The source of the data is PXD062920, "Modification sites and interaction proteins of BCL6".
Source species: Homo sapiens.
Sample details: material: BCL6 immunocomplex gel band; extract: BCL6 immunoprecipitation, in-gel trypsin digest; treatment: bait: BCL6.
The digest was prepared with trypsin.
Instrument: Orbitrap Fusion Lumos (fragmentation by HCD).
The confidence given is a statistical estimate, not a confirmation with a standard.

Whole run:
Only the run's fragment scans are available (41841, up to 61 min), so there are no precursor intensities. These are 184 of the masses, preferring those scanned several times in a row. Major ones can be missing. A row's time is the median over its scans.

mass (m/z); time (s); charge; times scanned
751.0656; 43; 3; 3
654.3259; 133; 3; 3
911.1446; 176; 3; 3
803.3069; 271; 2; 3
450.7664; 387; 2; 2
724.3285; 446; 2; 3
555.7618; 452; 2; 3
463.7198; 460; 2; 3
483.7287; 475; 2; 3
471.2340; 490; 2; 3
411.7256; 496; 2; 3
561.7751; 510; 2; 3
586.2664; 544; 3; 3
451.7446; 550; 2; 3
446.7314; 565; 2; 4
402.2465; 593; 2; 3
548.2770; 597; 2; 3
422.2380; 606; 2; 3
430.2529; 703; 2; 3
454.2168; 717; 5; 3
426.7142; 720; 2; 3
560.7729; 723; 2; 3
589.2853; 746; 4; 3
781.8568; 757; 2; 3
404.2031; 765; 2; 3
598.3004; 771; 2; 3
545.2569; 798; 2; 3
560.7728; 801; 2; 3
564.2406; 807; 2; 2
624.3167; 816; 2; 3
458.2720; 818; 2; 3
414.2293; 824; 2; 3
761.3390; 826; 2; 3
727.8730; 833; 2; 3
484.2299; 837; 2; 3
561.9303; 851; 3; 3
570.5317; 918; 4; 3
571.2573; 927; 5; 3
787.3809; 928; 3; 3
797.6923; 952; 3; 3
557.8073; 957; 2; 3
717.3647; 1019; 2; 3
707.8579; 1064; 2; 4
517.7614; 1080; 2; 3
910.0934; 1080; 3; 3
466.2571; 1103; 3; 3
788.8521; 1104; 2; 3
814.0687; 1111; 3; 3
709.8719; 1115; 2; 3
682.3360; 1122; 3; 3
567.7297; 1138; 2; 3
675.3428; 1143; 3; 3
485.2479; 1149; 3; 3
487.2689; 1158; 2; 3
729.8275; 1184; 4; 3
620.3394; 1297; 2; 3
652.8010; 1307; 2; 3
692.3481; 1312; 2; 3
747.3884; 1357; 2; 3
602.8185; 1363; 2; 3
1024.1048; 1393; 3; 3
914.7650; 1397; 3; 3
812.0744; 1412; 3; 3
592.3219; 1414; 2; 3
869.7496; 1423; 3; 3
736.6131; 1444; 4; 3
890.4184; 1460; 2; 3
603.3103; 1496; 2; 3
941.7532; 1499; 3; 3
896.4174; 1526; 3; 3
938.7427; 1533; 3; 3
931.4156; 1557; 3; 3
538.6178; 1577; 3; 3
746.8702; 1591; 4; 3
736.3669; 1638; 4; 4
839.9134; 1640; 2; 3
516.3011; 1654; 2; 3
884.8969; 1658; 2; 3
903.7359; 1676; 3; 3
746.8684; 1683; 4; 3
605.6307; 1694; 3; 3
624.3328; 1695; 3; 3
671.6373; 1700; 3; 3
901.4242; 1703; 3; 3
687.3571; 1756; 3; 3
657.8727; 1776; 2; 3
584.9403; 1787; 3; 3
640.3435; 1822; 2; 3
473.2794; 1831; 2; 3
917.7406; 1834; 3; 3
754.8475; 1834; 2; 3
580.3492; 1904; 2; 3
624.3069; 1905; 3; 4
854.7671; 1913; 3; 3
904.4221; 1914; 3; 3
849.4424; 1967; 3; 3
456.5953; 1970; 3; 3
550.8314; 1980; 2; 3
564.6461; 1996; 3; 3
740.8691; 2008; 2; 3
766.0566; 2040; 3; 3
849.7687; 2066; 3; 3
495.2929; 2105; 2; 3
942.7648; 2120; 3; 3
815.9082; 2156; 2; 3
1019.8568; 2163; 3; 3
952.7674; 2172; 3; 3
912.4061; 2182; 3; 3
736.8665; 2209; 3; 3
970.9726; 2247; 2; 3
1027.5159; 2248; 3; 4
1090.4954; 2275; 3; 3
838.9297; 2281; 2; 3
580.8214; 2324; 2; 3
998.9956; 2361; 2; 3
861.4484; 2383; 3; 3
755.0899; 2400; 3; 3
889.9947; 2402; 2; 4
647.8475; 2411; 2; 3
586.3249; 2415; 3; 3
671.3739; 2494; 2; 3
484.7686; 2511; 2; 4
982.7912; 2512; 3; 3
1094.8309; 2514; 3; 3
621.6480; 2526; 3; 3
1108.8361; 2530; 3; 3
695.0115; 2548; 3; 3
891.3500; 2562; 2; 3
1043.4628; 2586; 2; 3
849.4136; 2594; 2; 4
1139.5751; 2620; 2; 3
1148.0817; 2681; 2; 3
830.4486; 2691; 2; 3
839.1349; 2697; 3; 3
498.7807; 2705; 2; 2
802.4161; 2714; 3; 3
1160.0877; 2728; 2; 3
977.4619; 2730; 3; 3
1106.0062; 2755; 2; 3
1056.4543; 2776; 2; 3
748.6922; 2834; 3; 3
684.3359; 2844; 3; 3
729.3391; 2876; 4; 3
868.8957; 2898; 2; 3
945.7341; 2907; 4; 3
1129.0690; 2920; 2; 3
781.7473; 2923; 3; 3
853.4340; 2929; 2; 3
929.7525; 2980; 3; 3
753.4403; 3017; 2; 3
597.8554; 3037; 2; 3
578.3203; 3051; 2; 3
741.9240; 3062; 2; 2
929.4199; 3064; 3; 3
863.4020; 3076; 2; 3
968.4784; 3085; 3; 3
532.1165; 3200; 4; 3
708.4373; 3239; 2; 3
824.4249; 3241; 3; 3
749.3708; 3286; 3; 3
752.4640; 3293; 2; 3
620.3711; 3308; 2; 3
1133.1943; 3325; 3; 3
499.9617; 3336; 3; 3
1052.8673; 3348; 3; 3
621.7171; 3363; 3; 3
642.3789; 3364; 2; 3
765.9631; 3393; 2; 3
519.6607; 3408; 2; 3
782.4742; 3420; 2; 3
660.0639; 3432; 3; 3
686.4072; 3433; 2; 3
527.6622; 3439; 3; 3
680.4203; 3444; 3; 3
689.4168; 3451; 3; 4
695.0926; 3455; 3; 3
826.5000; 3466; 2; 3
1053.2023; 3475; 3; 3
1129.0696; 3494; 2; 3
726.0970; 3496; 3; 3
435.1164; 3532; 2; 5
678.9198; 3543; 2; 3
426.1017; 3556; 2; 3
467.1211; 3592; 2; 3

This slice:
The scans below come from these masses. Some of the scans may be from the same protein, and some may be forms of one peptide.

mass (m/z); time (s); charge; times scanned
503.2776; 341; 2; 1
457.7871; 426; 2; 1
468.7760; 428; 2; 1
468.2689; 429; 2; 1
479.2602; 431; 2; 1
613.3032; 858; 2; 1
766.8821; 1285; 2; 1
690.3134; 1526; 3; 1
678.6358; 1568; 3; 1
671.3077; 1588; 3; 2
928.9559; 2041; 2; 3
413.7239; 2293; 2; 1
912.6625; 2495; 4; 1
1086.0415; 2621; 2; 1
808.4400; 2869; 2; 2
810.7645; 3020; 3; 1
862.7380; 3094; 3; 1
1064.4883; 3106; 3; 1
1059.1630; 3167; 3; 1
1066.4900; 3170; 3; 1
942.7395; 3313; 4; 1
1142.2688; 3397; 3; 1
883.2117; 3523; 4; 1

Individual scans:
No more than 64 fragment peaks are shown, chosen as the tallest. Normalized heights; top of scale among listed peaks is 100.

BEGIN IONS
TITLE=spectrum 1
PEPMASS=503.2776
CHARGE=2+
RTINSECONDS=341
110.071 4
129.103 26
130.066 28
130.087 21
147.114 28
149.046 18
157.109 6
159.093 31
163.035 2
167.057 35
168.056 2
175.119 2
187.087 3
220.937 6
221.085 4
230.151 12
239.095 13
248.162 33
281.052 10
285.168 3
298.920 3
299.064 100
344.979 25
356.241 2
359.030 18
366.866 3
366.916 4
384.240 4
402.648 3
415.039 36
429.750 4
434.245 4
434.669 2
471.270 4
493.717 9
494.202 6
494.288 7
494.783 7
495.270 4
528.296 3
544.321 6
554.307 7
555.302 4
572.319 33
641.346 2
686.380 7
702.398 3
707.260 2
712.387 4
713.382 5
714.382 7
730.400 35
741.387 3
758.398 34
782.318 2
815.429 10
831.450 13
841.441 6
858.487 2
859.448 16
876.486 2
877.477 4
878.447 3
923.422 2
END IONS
Candidate peptides: {"RQVSTWTK": "99%"}
Peak labels: 730.400 a6, 758.398 b6, 572.319 b5, 248.162 y2, 159.093 Imm-W, 147.114 y1, 129.103 y1-H2O, 130.087 y1-NH3, 859.448 b7, 831.450 a7, 230.151 y2-H2O, 554.307 b5-H2O, 544.321 a5, 841.441 b7-H2O, 471.270 b4, 434.245 y3, 384.240 b3, 285.168 b2, 356.241 a3

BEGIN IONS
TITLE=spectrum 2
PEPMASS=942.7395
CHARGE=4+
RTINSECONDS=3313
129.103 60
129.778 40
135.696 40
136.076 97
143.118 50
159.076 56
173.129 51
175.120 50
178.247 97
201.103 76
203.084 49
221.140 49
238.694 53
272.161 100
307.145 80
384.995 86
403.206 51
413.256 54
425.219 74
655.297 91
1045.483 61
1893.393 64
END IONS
Candidate peptides: {"SAIYVATVETLAQLHSLNIQSLQLEGYGIGAGYC(+57.02)K": "60%"}
Peak labels: 272.161 b3, 136.076 Imm-Y, 655.297 y6, 307.145 y2, 1045.483 y10, 129.103 y1-H2O, 159.076 b2

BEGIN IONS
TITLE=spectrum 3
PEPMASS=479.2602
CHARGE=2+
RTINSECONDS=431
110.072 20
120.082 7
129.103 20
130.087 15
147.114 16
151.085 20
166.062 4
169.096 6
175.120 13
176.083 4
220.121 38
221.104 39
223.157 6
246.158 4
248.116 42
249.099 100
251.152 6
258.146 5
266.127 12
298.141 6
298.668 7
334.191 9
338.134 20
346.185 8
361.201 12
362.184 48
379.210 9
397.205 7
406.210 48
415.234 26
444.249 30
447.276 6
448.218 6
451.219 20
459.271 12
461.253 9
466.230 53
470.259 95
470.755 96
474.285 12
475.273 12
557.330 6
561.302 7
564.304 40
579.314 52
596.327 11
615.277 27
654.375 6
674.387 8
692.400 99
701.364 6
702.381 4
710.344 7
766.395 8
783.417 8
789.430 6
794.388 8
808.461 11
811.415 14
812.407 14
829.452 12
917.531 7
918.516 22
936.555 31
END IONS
Candidate peptides: {"QHILPAEK, carrying a sodium ion in place of a proton (+21.982 Da) at an undetermined site": "90%"}
Peak labels: 249.099 b2-NH3, 692.400 y6, 470.755 parent-NH3^2+, 470.259 parent-H2O^2+, 466.230 y4, 579.314 y5, 362.184 b3-NH3, 406.210 b7^2+, 248.116 b2-H2O, 415.234 y7^2+, 110.072 Imm-H, 129.103 y1-H2O, 147.114 y1, 130.087 y1-NH3, 811.415 b7, 829.452 y7, 475.273 b4-NH3, 474.285 b4-H2O, 266.127 b2, 361.201 b3-H2O, 379.210 b3, 794.388 b7-NH3, 783.417 a7, 674.387 y6-H2O, 397.205 b7-H2O^2+, 561.302 y5-H2O, 298.141 y2, 448.218 y4-H2O, 223.157 internal HI-CO, 251.152 internal HI, 169.096 internal PA

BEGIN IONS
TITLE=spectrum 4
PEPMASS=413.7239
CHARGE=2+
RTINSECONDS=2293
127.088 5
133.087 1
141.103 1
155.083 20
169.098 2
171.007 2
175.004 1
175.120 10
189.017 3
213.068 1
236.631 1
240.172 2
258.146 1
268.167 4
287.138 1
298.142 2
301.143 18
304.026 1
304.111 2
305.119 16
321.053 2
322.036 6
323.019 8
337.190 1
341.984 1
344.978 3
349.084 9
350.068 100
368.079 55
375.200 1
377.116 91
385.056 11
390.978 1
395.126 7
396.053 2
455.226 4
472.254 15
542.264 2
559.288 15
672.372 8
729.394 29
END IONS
Candidate peptides: {"PGLSPAER": "99%"}
Peak labels: 729.394 y7, 155.083 b2, 472.254 y4, 559.288 y5, 175.120 y1, 672.372 y6, 127.088 a2, 268.167 b3, 455.226 y4-NH3, 298.142 internal PAE, 542.264 y5-NH3, 240.172 a3, 337.190 b4-H2O, 258.146 internal GLS, 236.631 y4^2+, 287.138 y2-NH3, 375.200 y3

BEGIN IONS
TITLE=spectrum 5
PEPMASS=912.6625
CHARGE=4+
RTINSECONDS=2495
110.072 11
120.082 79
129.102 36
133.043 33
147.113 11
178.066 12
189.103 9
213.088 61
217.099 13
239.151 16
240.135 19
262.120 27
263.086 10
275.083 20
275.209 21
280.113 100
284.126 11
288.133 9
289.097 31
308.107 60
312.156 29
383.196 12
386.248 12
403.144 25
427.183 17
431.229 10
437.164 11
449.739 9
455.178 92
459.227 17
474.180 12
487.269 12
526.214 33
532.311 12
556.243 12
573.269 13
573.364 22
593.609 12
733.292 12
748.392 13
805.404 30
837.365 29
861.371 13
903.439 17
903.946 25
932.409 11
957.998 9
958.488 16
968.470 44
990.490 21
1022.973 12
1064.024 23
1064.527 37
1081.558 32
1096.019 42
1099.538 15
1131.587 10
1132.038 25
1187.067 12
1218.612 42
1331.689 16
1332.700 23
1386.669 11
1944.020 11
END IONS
Candidate peptides: {"C(+57.02)FFAPDVFNC(+57.02)QAPDTGNM(+15.99)EVLHLYGSEEQKK": "90%"}
Peak labels: 280.113 a2, 455.178 b3, 120.082 Imm-F, 213.088 internal PD, 308.107 b2, 968.470 y8, 1218.612 y10, 1096.019 y19^2+, 1064.527 y9-NH3, 129.102 y1-H2O, 526.214 b4, 133.043 a1, 1081.558 y9, 289.097 internal C(+57.02)Q, 805.404 y7, 312.156 internal PDV, 837.365 b7, 262.120 internal FN, 403.144 internal GSEE, 1064.024 y19-CH4SO^2+, 1332.700 y11 isotope, 275.209 y2, 275.083 internal NC(+57.02), 427.183 a3, 459.227 internal PDVF, 1331.689 y11, 748.392 y6, 573.269 internal PDVFN, 532.311 y4, 1187.067 y21-NH3^2+, 383.196 internal APDV, 474.180 internal NC(+57.02)QA, 110.072 Imm-H, 284.126 internal APD, 147.113 y1, 437.164 b3-H2O

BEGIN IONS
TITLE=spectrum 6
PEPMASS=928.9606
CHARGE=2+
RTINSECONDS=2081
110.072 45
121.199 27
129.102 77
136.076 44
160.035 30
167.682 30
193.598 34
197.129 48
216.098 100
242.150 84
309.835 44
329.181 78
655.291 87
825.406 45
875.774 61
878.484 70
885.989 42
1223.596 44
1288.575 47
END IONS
Candidate peptides: {"IQSLQLEGYGIGAGYC(+57.02)K": "75%"}
Peak labels: 655.291 y6, 242.150 b2, 329.181 b3, 129.102 y1-H2O, 825.406 y8, 136.076 Imm-Y

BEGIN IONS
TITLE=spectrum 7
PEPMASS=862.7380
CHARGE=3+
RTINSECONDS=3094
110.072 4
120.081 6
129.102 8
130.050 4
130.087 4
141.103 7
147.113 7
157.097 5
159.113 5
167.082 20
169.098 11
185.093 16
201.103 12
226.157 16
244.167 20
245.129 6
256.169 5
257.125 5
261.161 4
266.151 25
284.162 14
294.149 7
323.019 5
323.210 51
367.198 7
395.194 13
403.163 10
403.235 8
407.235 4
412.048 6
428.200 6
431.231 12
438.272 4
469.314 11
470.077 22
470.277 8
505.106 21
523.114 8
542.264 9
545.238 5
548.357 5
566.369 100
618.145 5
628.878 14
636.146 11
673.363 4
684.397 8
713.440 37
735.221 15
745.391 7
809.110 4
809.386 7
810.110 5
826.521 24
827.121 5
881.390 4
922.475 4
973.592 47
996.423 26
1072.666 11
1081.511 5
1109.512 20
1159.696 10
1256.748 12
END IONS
Candidate peptides: {"(-17.03)-QYQAAAHQDIPAMQQLSEWLM(+15.99)K": "90%"}
Peak labels: 996.423 b9, 1109.512 b10, 403.163 b3, 129.102 y1-H2O, 294.149 y2, 147.113 y1, 809.386 y6, 745.391 y6-CH4SO, 1081.511 a10, 545.238 b5, 130.087 y1-NH3, 407.235 y3, 110.072 Imm-H, 922.475 y7, 881.390 b8

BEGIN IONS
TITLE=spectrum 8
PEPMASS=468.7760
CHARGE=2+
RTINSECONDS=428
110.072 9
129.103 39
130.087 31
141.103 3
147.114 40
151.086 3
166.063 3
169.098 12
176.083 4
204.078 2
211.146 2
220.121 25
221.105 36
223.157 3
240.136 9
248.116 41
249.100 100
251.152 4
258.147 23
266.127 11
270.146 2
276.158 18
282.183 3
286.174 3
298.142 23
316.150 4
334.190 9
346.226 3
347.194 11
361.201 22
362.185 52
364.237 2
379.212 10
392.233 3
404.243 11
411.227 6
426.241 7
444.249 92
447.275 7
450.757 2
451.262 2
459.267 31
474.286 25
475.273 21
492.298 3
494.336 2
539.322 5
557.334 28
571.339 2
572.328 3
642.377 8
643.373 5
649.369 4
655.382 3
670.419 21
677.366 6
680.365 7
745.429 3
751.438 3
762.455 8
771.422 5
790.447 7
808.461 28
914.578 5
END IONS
Candidate peptides: no reliable match

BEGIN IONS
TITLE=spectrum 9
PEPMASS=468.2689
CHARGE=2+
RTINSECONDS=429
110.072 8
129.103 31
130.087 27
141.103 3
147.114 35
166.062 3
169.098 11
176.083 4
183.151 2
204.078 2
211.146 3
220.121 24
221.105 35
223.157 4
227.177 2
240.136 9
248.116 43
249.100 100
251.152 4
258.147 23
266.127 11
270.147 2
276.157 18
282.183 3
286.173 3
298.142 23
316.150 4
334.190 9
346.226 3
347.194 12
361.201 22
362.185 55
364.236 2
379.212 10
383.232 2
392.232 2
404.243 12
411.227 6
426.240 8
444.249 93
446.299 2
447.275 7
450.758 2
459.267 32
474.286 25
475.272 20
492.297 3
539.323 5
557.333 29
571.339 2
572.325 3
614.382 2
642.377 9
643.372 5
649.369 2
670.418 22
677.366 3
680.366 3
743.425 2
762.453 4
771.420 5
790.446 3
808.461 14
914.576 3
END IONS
Relative to scan 3, the neutral mass is about 21.98 Da lighter. Shared peaks include scan 3's b2, b3 and y1. Shifted by that mass, divided by the ion's charge: that scan's y2 to 276.157, y4 to 444.249, y5 to 557.333, y6 to 670.418, y7^2+ to 404.243.
Candidate peptides: {"QHILPAEK": "99%"}
Peak labels: 249.100 b2-NH3, 444.249 y4, 362.185 b3-NH3, 248.116 b2-H2O, 147.114 y1, 459.267 parent-H2O^2+, 129.103 y1-H2O, 557.333 y5, 130.087 y1-NH3, 474.286 b4-H2O, 258.147 y2-H2O, 298.142 internal PAE, 670.418 y6, 361.201 b3-H2O, 475.272 b4-NH3, 276.157 y2, 347.194 y3, 404.243 y7^2+, 169.098 internal PA, 266.127 b2, 379.212 b3, 642.377 b6-H2O, 110.072 Imm-H, 426.240 y4-H2O, 411.227 internal LPAE, 539.323 y5-H2O, 771.420 b7-H2O, 251.152 internal HI, 223.157 internal HI-CO, 492.297 b4, 141.103 internal PA-CO, 286.173 b5-H2O^2+, 282.183 internal LPA, 790.446 y7-NH3, 572.325 b5-NH3, 211.146 internal LP, 364.236 internal HIL, 571.339 b5-H2O, 227.177 internal IL, 183.151 internal LP-CO

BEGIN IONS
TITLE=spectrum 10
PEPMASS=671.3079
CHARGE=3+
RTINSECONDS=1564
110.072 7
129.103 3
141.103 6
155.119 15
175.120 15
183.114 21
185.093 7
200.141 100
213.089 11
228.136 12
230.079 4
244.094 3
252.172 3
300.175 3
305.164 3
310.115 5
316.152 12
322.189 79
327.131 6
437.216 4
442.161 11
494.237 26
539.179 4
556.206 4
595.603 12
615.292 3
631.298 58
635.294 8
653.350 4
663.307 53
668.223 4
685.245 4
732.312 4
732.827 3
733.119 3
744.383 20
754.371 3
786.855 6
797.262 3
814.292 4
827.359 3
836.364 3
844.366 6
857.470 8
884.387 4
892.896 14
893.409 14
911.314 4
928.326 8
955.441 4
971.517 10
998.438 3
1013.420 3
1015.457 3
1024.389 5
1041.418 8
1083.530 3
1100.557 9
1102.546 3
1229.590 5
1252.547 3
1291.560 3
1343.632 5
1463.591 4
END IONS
Candidate peptides: {"NLPDNDNEENLIHGDFR": "99%"}
Peak labels: 200.141 a2, 322.189 y2, 631.298 y5, 663.307 y11-H2O^2+, 494.237 y4, 744.383 y6, 175.120 y1, 892.896 y15^2+, 228.136 b2, 595.603 y15^3+, 316.152 y5^2+, 213.089 internal PD, 442.161 internal PDND, 971.517 y8, 1100.557 y9, 857.470 y7, 1041.418 b9, 110.072 Imm-H, 185.093 internal PD-CO, 327.131 internal PDN, 786.855 y13^2+, 844.366 y14^2+, 310.115 internal HGD, 1024.389 b9-NH3, 1343.632 y11, 1229.590 y10, 230.079 internal DN, 685.245 internal PDNDNE, 884.387 y15-NH3^2+, 556.206 internal PDNDN, 437.216 y3, 244.094 internal NE, 1083.530 y9-NH3, 1013.420 a9, 615.292 y10^2+, 305.164 y2-NH3

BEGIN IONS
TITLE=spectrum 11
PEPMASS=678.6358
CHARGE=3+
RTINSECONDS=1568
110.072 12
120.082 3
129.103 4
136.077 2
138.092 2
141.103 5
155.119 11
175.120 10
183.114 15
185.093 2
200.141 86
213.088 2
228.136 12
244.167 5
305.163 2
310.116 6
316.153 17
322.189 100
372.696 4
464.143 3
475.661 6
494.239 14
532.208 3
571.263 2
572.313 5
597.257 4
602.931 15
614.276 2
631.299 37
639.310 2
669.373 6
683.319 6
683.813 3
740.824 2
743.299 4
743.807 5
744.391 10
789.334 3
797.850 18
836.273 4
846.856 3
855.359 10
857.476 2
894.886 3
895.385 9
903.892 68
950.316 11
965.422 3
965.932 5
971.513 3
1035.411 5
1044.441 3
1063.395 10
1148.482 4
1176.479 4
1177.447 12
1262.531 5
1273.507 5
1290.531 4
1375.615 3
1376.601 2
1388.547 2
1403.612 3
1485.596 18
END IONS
Against scan 10, this peptide measures about 21.98 Da heavier. The peaks in common include that scan's b2, y1, y2, y4, y5, y5^2+, y7 and y8. Shifted by that mass, divided by the ion's charge: scan 10's b9 to 1063.395, y13^2+ to 797.850, y14^2+ to 855.359, y15^2+ to 903.892, y15^3+ to 602.931.
Candidate peptides: {"NLPDNDNEENLIHGDFR and a sodium ion in place of a proton (+21.982 Da), position not fixed by the fragments": "90%"}
Peak labels: 322.189 y2, 200.141 a2, 903.892 y15^2+, 631.299 y5, 797.850 y13^2+, 316.153 y5^2+, 602.931 y15^3+, 494.239 y4, 1177.447 b10, 110.072 Imm-H, 228.136 b2, 175.120 y1, 1063.395 b9, 855.359 y14^2+, 895.385 y15-NH3^2+, 683.319 y11^2+, 310.116 internal HGD, 1035.411 a9, 1262.531 a11, 1273.507 b11-NH3, 372.696 y6^2+, 1290.531 b11, 120.082 Imm-F, 1375.615 a12, 971.513 y8, 789.334 y13-NH3^2+, 894.886 y15-H2O^2+, 1403.612 b12, 846.856 y14-NH3^2+, 614.276 y5-NH3, 305.163 y2-NH3, 857.476 y7, 185.093 internal PD-CO, 740.824 y12^2+, 213.088 internal PD

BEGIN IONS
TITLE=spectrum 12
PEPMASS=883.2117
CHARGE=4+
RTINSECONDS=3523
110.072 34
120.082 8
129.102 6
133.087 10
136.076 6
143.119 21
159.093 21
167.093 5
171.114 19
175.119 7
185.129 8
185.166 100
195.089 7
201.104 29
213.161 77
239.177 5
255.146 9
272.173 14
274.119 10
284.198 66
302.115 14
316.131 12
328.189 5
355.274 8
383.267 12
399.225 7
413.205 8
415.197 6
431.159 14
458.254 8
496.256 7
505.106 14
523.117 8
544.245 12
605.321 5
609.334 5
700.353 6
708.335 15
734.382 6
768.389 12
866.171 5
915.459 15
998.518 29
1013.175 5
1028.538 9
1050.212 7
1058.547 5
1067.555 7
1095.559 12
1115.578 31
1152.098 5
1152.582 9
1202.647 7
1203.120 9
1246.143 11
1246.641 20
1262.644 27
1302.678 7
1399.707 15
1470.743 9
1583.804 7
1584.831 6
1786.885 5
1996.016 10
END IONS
Candidate peptides: {"VIAVLDWELSTIGHPLSDLAHFSLFYFWPR": "99%"}
Peak labels: 185.166 a2, 213.161 b2, 284.198 b3, 110.072 Imm-H, 1115.578 y8, 998.518 y16^2+, 1262.644 y9, 143.119 internal AV-CO, 159.093 Imm-W, 1246.641 y21^2+ isotope, 171.114 internal AV, 1399.707 y10, 915.459 y6, 302.115 internal DW, 431.159 internal DWE, 272.173 y2, 544.245 internal LDWE, 1095.559 y18^2+, 768.389 y5, 383.267 b4, 316.131 internal WE, 1246.143 y21^2+, 274.119 internal DW-CO, 1996.016 y16, 1470.743 y11, 1028.538 y7, 255.146 y2-NH3, 355.274 a4, 185.129 internal IA, 120.082 Imm-F, 413.205 internal PLSD, 458.254 y3, 195.089 internal GH, 1302.678 y22^2+, 399.225 internal AVLD, 1583.804 y12, 175.119 y1, 700.353 y10^2+, 415.197 internal LDW, 136.076 Imm-Y, 1152.098 y19^2+, 1058.547 y17-NH3^2+, 328.189 internal VLD, 605.321 y4, 167.093 internal GH-CO

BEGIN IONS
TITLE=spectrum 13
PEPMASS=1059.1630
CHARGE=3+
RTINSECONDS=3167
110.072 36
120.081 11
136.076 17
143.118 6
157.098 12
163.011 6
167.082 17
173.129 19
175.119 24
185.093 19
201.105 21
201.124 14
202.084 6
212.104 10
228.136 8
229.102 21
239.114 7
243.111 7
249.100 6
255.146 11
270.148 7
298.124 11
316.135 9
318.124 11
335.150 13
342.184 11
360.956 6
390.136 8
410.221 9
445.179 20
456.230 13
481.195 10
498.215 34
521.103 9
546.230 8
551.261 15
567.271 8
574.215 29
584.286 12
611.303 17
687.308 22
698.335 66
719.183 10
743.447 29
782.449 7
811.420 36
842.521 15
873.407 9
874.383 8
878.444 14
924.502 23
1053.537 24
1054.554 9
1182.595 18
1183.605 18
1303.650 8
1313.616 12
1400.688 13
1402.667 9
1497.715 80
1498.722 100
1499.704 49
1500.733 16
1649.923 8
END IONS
Candidate peptides: {"TVPMINQGSYSENSGIPSMEELISIYC(+57.02)R": "90%"}
Peak labels: 1498.722 y12 isotope, 1497.715 y12, 698.335 y5, 811.420 y6, 498.215 y3, 1053.537 y8, 175.119 y1, 924.502 y7, 687.308 internal PSMEEL, 445.179 internal PSME, 173.129 a2, 1183.605 y9 isotope, 1182.595 y9, 611.303 y4, 136.076 Imm-Y, 201.124 b2, 335.150 y2, 456.230 internal PMIN, 584.286 internal PMINQ, 1313.616 y10, 342.184 internal PMI, 318.124 y2-NH3, 298.124 internal PSM-H2O, 481.195 y3-NH3, 316.135 internal PSM, 390.136 internal MEE

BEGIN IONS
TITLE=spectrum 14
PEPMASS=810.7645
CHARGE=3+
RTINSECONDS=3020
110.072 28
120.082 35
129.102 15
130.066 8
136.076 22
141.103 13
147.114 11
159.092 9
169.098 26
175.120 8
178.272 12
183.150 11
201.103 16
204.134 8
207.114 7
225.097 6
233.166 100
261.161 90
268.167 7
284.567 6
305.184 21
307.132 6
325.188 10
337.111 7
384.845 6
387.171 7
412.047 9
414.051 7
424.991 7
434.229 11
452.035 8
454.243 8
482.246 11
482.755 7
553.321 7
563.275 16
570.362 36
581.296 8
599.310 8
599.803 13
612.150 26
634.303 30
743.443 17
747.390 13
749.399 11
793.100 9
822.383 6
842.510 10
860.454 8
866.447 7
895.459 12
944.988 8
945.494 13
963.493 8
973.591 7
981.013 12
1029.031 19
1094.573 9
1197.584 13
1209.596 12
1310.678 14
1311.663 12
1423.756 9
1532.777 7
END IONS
Candidate peptides: {"LFLPAVSGLSHVDYALIAEETGK": "99%"}
Peak labels: 233.166 a2, 261.161 b2, 120.082 Imm-F, 634.303 y6, 110.072 Imm-H, 169.098 internal PA, 136.076 Imm-Y, 305.184 y3, 1029.031 y20^2+, 563.275 y5, 129.102 y1-H2O, 141.103 internal PA-CO, 747.390 y7, 945.494 y18^2+ isotope, 895.459 y17^2+, 1209.596 y11, 147.114 y1, 434.229 y4, 1094.573 y10, 204.134 y2, 944.988 y18^2+, 1532.777 y14, 268.167 internal PAV, 225.097 internal SH

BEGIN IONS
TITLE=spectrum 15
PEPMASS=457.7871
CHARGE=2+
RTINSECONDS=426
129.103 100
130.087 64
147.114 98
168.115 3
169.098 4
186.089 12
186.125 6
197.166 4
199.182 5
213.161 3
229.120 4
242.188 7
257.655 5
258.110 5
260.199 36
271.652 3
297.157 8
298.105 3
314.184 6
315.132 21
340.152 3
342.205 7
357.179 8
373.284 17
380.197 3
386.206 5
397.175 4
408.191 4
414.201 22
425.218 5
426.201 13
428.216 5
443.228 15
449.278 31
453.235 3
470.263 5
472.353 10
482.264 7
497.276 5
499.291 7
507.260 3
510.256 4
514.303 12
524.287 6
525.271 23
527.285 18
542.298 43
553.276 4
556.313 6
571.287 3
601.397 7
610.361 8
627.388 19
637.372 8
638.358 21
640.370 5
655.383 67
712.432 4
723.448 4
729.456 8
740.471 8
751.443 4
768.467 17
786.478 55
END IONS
Candidate peptides: {"KGQEVLIK": "99%"}
Peak labels: 129.103 y1-H2O, 147.114 y1, 655.383 b6, 130.087 y1-NH3, 786.478 y7, 542.298 b5, 260.199 y2, 449.278 parent-NH3^2+, 525.271 b5-NH3, 414.201 internal GQEV, 315.132 internal GQE, 638.358 b6-NH3, 627.388 a6, 768.467 b7, 373.284 y3, 443.228 b4, 426.201 b4-NH3, 186.089 internal GQ, 514.303 a5, 472.353 y4, 357.179 internal QEV, 637.372 b6-H2O, 297.157 b3-NH3, 740.471 a7, 729.456 y6, 601.397 y5, 342.205 internal EVL, 242.188 y2-H2O, 524.287 b5-H2O, 186.125 b2, 314.184 b3, 470.263 internal QEVL, 425.218 b4-H2O, 258.110 internal QE, 169.098 b2-NH3, 229.120 internal EV, 751.443 b7-NH3, 712.432 y6-NH3, 213.161 internal VL, 271.652 b5^2+, 168.115 b2-H2O

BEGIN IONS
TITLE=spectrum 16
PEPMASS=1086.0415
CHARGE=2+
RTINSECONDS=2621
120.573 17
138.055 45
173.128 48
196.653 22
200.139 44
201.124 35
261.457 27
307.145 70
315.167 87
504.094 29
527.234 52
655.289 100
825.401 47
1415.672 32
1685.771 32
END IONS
Candidate peptides: {"SLNIQSLQLEGYGIGAGYC(+57.02)K": "90%"}
Peak labels: 655.289 y6, 315.167 b3, 307.145 y2, 527.234 y4, 173.128 a2, 825.401 y8, 201.124 b2, 1415.672 y13

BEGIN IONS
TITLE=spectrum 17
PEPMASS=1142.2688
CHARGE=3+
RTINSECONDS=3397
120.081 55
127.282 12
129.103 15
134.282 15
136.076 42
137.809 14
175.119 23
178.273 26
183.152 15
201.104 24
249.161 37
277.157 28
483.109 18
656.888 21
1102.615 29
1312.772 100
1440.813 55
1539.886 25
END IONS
Candidate peptides: {"YLLGNNSSEDSFLFANIVQPLAETGLQLSKR": "60%"}
Peak labels: 1312.772 y12, 120.081 Imm-F, 1440.813 y13, 136.076 Imm-Y, 249.161 a2, 1102.615 y10, 277.157 b2, 1539.886 y14, 175.119 y1, 656.888 y12^2+

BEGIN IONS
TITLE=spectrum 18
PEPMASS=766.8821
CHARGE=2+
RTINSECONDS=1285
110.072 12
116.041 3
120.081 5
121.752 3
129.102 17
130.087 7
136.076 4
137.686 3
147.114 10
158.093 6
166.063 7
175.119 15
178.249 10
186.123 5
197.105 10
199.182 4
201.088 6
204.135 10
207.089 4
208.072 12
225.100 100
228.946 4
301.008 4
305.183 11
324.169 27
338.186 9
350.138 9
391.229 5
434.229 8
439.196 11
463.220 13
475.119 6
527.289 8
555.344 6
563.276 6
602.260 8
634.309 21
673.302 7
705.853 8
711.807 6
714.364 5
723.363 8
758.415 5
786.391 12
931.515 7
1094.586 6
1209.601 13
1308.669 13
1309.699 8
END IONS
Relative to scan 14, this peptide measures about 897.52 Da lighter. Recurring here: that scan's y1, y2, y3, y4, y5, y6, y10 and y11.
Candidate peptides: {"SHVDYALIAEETGK": "99%"}
Peak labels: 225.100 b2, 324.169 b3, 634.309 y6, 129.102 y1-H2O, 1209.601 y11, 1308.669 y12, 463.220 internal DYAL, 110.072 Imm-H, 786.391 b7, 305.183 y3, 439.196 b4, 147.114 y1, 197.105 a2, 204.135 y2, 350.138 internal DYA, 434.229 y4, 602.260 b5, 723.363 y13^2+, 673.302 b6, 130.087 y1-NH3, 931.515 y9, 563.276 y5, 201.088 internal AE, 1094.586 y10, 714.364 y13-H2O^2+, 186.123 y2-H2O, 207.089 b2-H2O, 136.076 Imm-Y

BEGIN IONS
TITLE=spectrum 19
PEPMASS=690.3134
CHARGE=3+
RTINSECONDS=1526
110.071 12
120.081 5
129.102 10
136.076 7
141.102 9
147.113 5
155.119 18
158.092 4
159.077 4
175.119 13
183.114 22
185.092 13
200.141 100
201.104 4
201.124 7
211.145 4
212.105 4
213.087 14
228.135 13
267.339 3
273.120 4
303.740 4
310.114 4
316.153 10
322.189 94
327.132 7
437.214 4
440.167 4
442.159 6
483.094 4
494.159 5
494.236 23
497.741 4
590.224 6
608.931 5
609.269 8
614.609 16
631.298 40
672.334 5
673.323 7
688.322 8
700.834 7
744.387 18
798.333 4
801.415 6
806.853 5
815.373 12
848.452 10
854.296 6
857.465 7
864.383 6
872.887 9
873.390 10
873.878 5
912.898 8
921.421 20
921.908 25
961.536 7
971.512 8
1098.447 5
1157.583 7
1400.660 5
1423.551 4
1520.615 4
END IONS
Compared with scan 10, this peptide measures about 57.02 Da heavier. Recurring here: scan 10's y2, y3, y4, y5, y5^2+, y6, y7 and y8. Shifted by that mass, divided by the ion's charge: that scan's b9 to 1098.447, y9 to 1157.583, y11 to 1400.660, y13^2+ to 815.373, y14^2+ to 872.887.
Candidate peptides: {"NLPDNDNEE(+57.02)NLIHGDFR": "80%", "NLPDNDNE(+57.02)ENLIHGDFR": "5%"}
Peak labels (first sequence): 200.141 a2, 322.189 y2, 631.298 y5, 494.236 y4, 921.421 y15^2+, 744.387 y6, 614.609 y15^3+, 213.087 internal PD, 228.135 b2, 175.119 y1, 185.092 internal PD-CO, 815.373 y13^2+, 110.071 Imm-H, 873.390 y14^2+ isotope, 316.153 y5^2+, 872.887 y14^2+, 971.512 y8, 912.898 y15-NH3^2+, 327.132 internal PDN, 857.465 y7, 700.834 y11^2+, 1157.583 y9, 442.159 internal PDND, 864.383 y14-NH3^2+, 120.081 Imm-F, 1400.660 y11, 1098.447 b9, 806.853 y13-NH3^2+, 310.114 internal HGD, 158.092 y1-NH3, 437.214 y3, 211.145 internal LP

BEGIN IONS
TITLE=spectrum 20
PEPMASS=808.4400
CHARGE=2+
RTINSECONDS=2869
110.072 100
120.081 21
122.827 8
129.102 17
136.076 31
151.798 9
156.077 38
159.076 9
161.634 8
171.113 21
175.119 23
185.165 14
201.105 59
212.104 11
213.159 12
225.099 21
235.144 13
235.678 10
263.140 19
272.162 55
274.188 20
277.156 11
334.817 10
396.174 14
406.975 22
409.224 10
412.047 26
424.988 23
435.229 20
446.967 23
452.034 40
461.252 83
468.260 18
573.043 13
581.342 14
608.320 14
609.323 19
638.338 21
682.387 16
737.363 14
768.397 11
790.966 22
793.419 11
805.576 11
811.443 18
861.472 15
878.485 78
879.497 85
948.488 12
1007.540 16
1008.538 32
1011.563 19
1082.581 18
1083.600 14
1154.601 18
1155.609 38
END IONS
Candidate peptides: {"SAIYVATVETLAQLH": "99%"}
Peak labels: 110.072 Imm-H, 272.162 b3, 156.077 y1, 136.076 Imm-Y, 435.229 b4, 1011.563 y9, 468.260 y4, 811.443 y7, 1082.581 y10, 682.387 y6, 581.342 y5, 793.419 y7-H2O, 159.076 b2

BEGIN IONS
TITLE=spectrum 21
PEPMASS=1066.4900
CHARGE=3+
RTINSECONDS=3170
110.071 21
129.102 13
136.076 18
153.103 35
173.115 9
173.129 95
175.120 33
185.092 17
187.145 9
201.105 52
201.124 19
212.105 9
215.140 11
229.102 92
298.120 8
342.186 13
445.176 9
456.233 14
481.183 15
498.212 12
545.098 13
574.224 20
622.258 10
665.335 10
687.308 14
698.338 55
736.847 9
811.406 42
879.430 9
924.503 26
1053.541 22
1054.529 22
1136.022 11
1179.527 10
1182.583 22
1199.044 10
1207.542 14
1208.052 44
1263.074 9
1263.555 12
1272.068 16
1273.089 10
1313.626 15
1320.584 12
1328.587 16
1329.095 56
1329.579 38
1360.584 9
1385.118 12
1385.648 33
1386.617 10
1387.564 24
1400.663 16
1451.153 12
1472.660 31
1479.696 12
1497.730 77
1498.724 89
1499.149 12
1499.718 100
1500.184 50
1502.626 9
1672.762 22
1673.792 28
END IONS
Against scan 13, the neutral mass is about 21.98 Da heavier. The peaks in common include scan 13's y3, y5, y6, y7, y8, y9, y10 and y12.
Candidate peptides: {"TVPMINQGSYSENSGIPSMEELISIYC(+57.02)R with a sodium ion in place of a proton (+21.982 Da); the site is not settled": "90%"}
Peak labels: 1499.718 y12 2nd isotope, 173.129 a2, 1498.724 y12 isotope, 1497.730 y12, 698.338 y5, 811.406 y6, 1329.579 b12, 175.120 y1, 924.503 y7, 1053.541 y8, 1182.583 y9, 201.124 b2, 136.076 Imm-Y, 1400.663 y11, 1328.587 y23^2+, 1313.626 y10, 481.183 y3-NH3, 687.308 internal PSMEEL, 1207.542 y21^2+, 342.186 internal PMI, 498.212 y3, 1499.149 y26^2+, 1385.118 y24^2+, 1479.696 y12-H2O, 1199.044 y21-NH3^2+, 1263.074 y22-NH3^2+, 445.176 internal PSME

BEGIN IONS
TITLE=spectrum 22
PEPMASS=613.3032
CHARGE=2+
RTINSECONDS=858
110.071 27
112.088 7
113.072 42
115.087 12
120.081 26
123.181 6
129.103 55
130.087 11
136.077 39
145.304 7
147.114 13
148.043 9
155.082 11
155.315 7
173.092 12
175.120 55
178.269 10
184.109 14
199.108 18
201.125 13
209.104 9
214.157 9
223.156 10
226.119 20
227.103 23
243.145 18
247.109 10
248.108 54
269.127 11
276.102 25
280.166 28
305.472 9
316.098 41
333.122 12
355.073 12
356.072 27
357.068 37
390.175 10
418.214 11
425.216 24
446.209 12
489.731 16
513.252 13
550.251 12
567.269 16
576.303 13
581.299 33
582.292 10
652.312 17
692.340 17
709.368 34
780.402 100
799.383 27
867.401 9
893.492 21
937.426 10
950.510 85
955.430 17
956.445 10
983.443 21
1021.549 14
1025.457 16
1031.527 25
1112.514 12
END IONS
Candidate peptides: {"(+57.02)-M(+15.99)AGIAQGVYSR": "85%"}
Peak labels: 780.402 y7, 950.510 y9, 175.120 y1, 248.108 a2, 136.077 Imm-Y, 709.368 y6, 276.102 b2, 425.216 y3, 893.492 y8, 692.340 y6-NH3, 1021.549 y10, 333.122 b3, 446.209 b4, 269.127 b3-CH4SO, 418.214 a4, 112.088 Imm-R-NH3

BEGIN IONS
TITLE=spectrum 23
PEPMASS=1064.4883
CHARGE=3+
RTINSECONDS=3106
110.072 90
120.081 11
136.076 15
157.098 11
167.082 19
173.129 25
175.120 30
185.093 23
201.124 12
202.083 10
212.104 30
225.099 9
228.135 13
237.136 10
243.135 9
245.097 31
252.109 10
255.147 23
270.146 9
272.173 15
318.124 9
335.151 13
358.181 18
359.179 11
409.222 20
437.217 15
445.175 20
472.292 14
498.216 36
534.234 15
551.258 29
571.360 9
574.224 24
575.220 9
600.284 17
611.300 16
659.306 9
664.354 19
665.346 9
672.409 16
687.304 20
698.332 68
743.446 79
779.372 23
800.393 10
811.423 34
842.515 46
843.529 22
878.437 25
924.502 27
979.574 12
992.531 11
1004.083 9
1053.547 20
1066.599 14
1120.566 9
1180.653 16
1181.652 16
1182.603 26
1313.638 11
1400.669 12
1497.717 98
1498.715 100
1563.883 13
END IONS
Against scan 13, the neutral mass is about 15.98 Da heavier. The peaks in common include that scan's y3, y4, y5, y6, y7, y8, y10 and y12.
Candidate peptides: {"TVPM(+15.99)INQGSYSENSGIPSMEELISIYC(+57.02)R": "90%"}
Peak labels: 1498.715 y12 isotope, 1497.717 y12, 698.332 y5, 498.216 y3, 811.423 y6, 175.120 y1, 924.502 y7, 173.129 a2, 574.224 internal PSMEE, 1053.547 y8, 687.304 internal PSMEEL, 445.175 internal PSME, 358.181 internal PM(+15.99)I, 600.284 internal PM(+15.99)INQ, 611.300 y4, 136.076 Imm-Y, 335.151 y2, 1400.669 y11, 201.124 b2, 1313.638 y10, 318.124 y2-NH3

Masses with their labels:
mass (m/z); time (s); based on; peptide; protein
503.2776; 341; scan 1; RQVSTWTK; ACAD11
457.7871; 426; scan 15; KGQEVLIK; ACAD11
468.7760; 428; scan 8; unassigned; -
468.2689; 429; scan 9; QHILPAEK; ACAD11
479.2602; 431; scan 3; QHILPAEK + a sodium ion in place of a proton (+21.982 Da) (site open); ACAD11
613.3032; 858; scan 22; (+57.02)-M(+15.99)AGIAQGVYSR; ACAD11
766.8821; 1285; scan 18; SHVDYALIAEETGK; ACAD11
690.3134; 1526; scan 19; NLPDNDNEE(+57.02)NLIHGDFR (site uncertain); ACAD11
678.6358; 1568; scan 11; NLPDNDNEENLIHGDFR and a sodium ion in place of a proton (+21.982 Da), position not fixed by the fragments; ACAD11
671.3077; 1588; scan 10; NLPDNDNEENLIHGDFR; ACAD11
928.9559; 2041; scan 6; IQSLQLEGYGIGAGYC(+57.02)K (uncertain); ACAD11, if the peptide is right
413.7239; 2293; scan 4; PGLSPAER; ACAD11
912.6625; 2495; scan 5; C(+57.02)FFAPDVFNC(+57.02)QAPDTGNM(+15.99)EVLHLYGSEEQKK; ACAD11
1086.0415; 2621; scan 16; SLNIQSLQLEGYGIGAGYC(+57.02)K; ACAD11
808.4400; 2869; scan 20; SAIYVATVETLAQLH; ACAD11
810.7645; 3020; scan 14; LFLPAVSGLSHVDYALIAEETGK; ACAD11
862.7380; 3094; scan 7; (-17.03)-QYQAAAHQDIPAMQQLSEWLM(+15.99)K; ACAD11
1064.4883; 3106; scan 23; TVPM(+15.99)INQGSYSENSGIPSMEELISIYC(+57.02)R; ACAD11
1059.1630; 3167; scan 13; TVPMINQGSYSENSGIPSMEELISIYC(+57.02)R; ACAD11
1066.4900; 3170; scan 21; TVPMINQGSYSENSGIPSMEELISIYC(+57.02)R plus a sodium ion in place of a proton (+21.982 Da), site not determined; ACAD11
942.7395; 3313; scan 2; SAIYVATVETLAQLHSLNIQSLQLEGYGIGAGYC(+57.02)K (uncertain); ACAD11, if the peptide is right
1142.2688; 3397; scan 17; YLLGNNSSEDSFLFANIVQPLAETGLQLSKR (uncertain); ACAD11, if the peptide is right
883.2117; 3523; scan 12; VIAVLDWELSTIGHPLSDLAHFSLFYFWPR; ACAD11

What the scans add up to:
- Scans 1, 3, 4, 5, 7, 9, 10, 11, 12, 13, 14, 15, 16, 18, 19, 20, 21, 22 and 23: 14 peptides of Acyl-CoA dehydrogenase family member 11 (ACAD11, Q709F0). These scans cover residues 135-224, 237-294, 316-326, 378-385, 392-399 and 436-489 of its 780 residues. Scans 2, 6 and 17 may belong here too.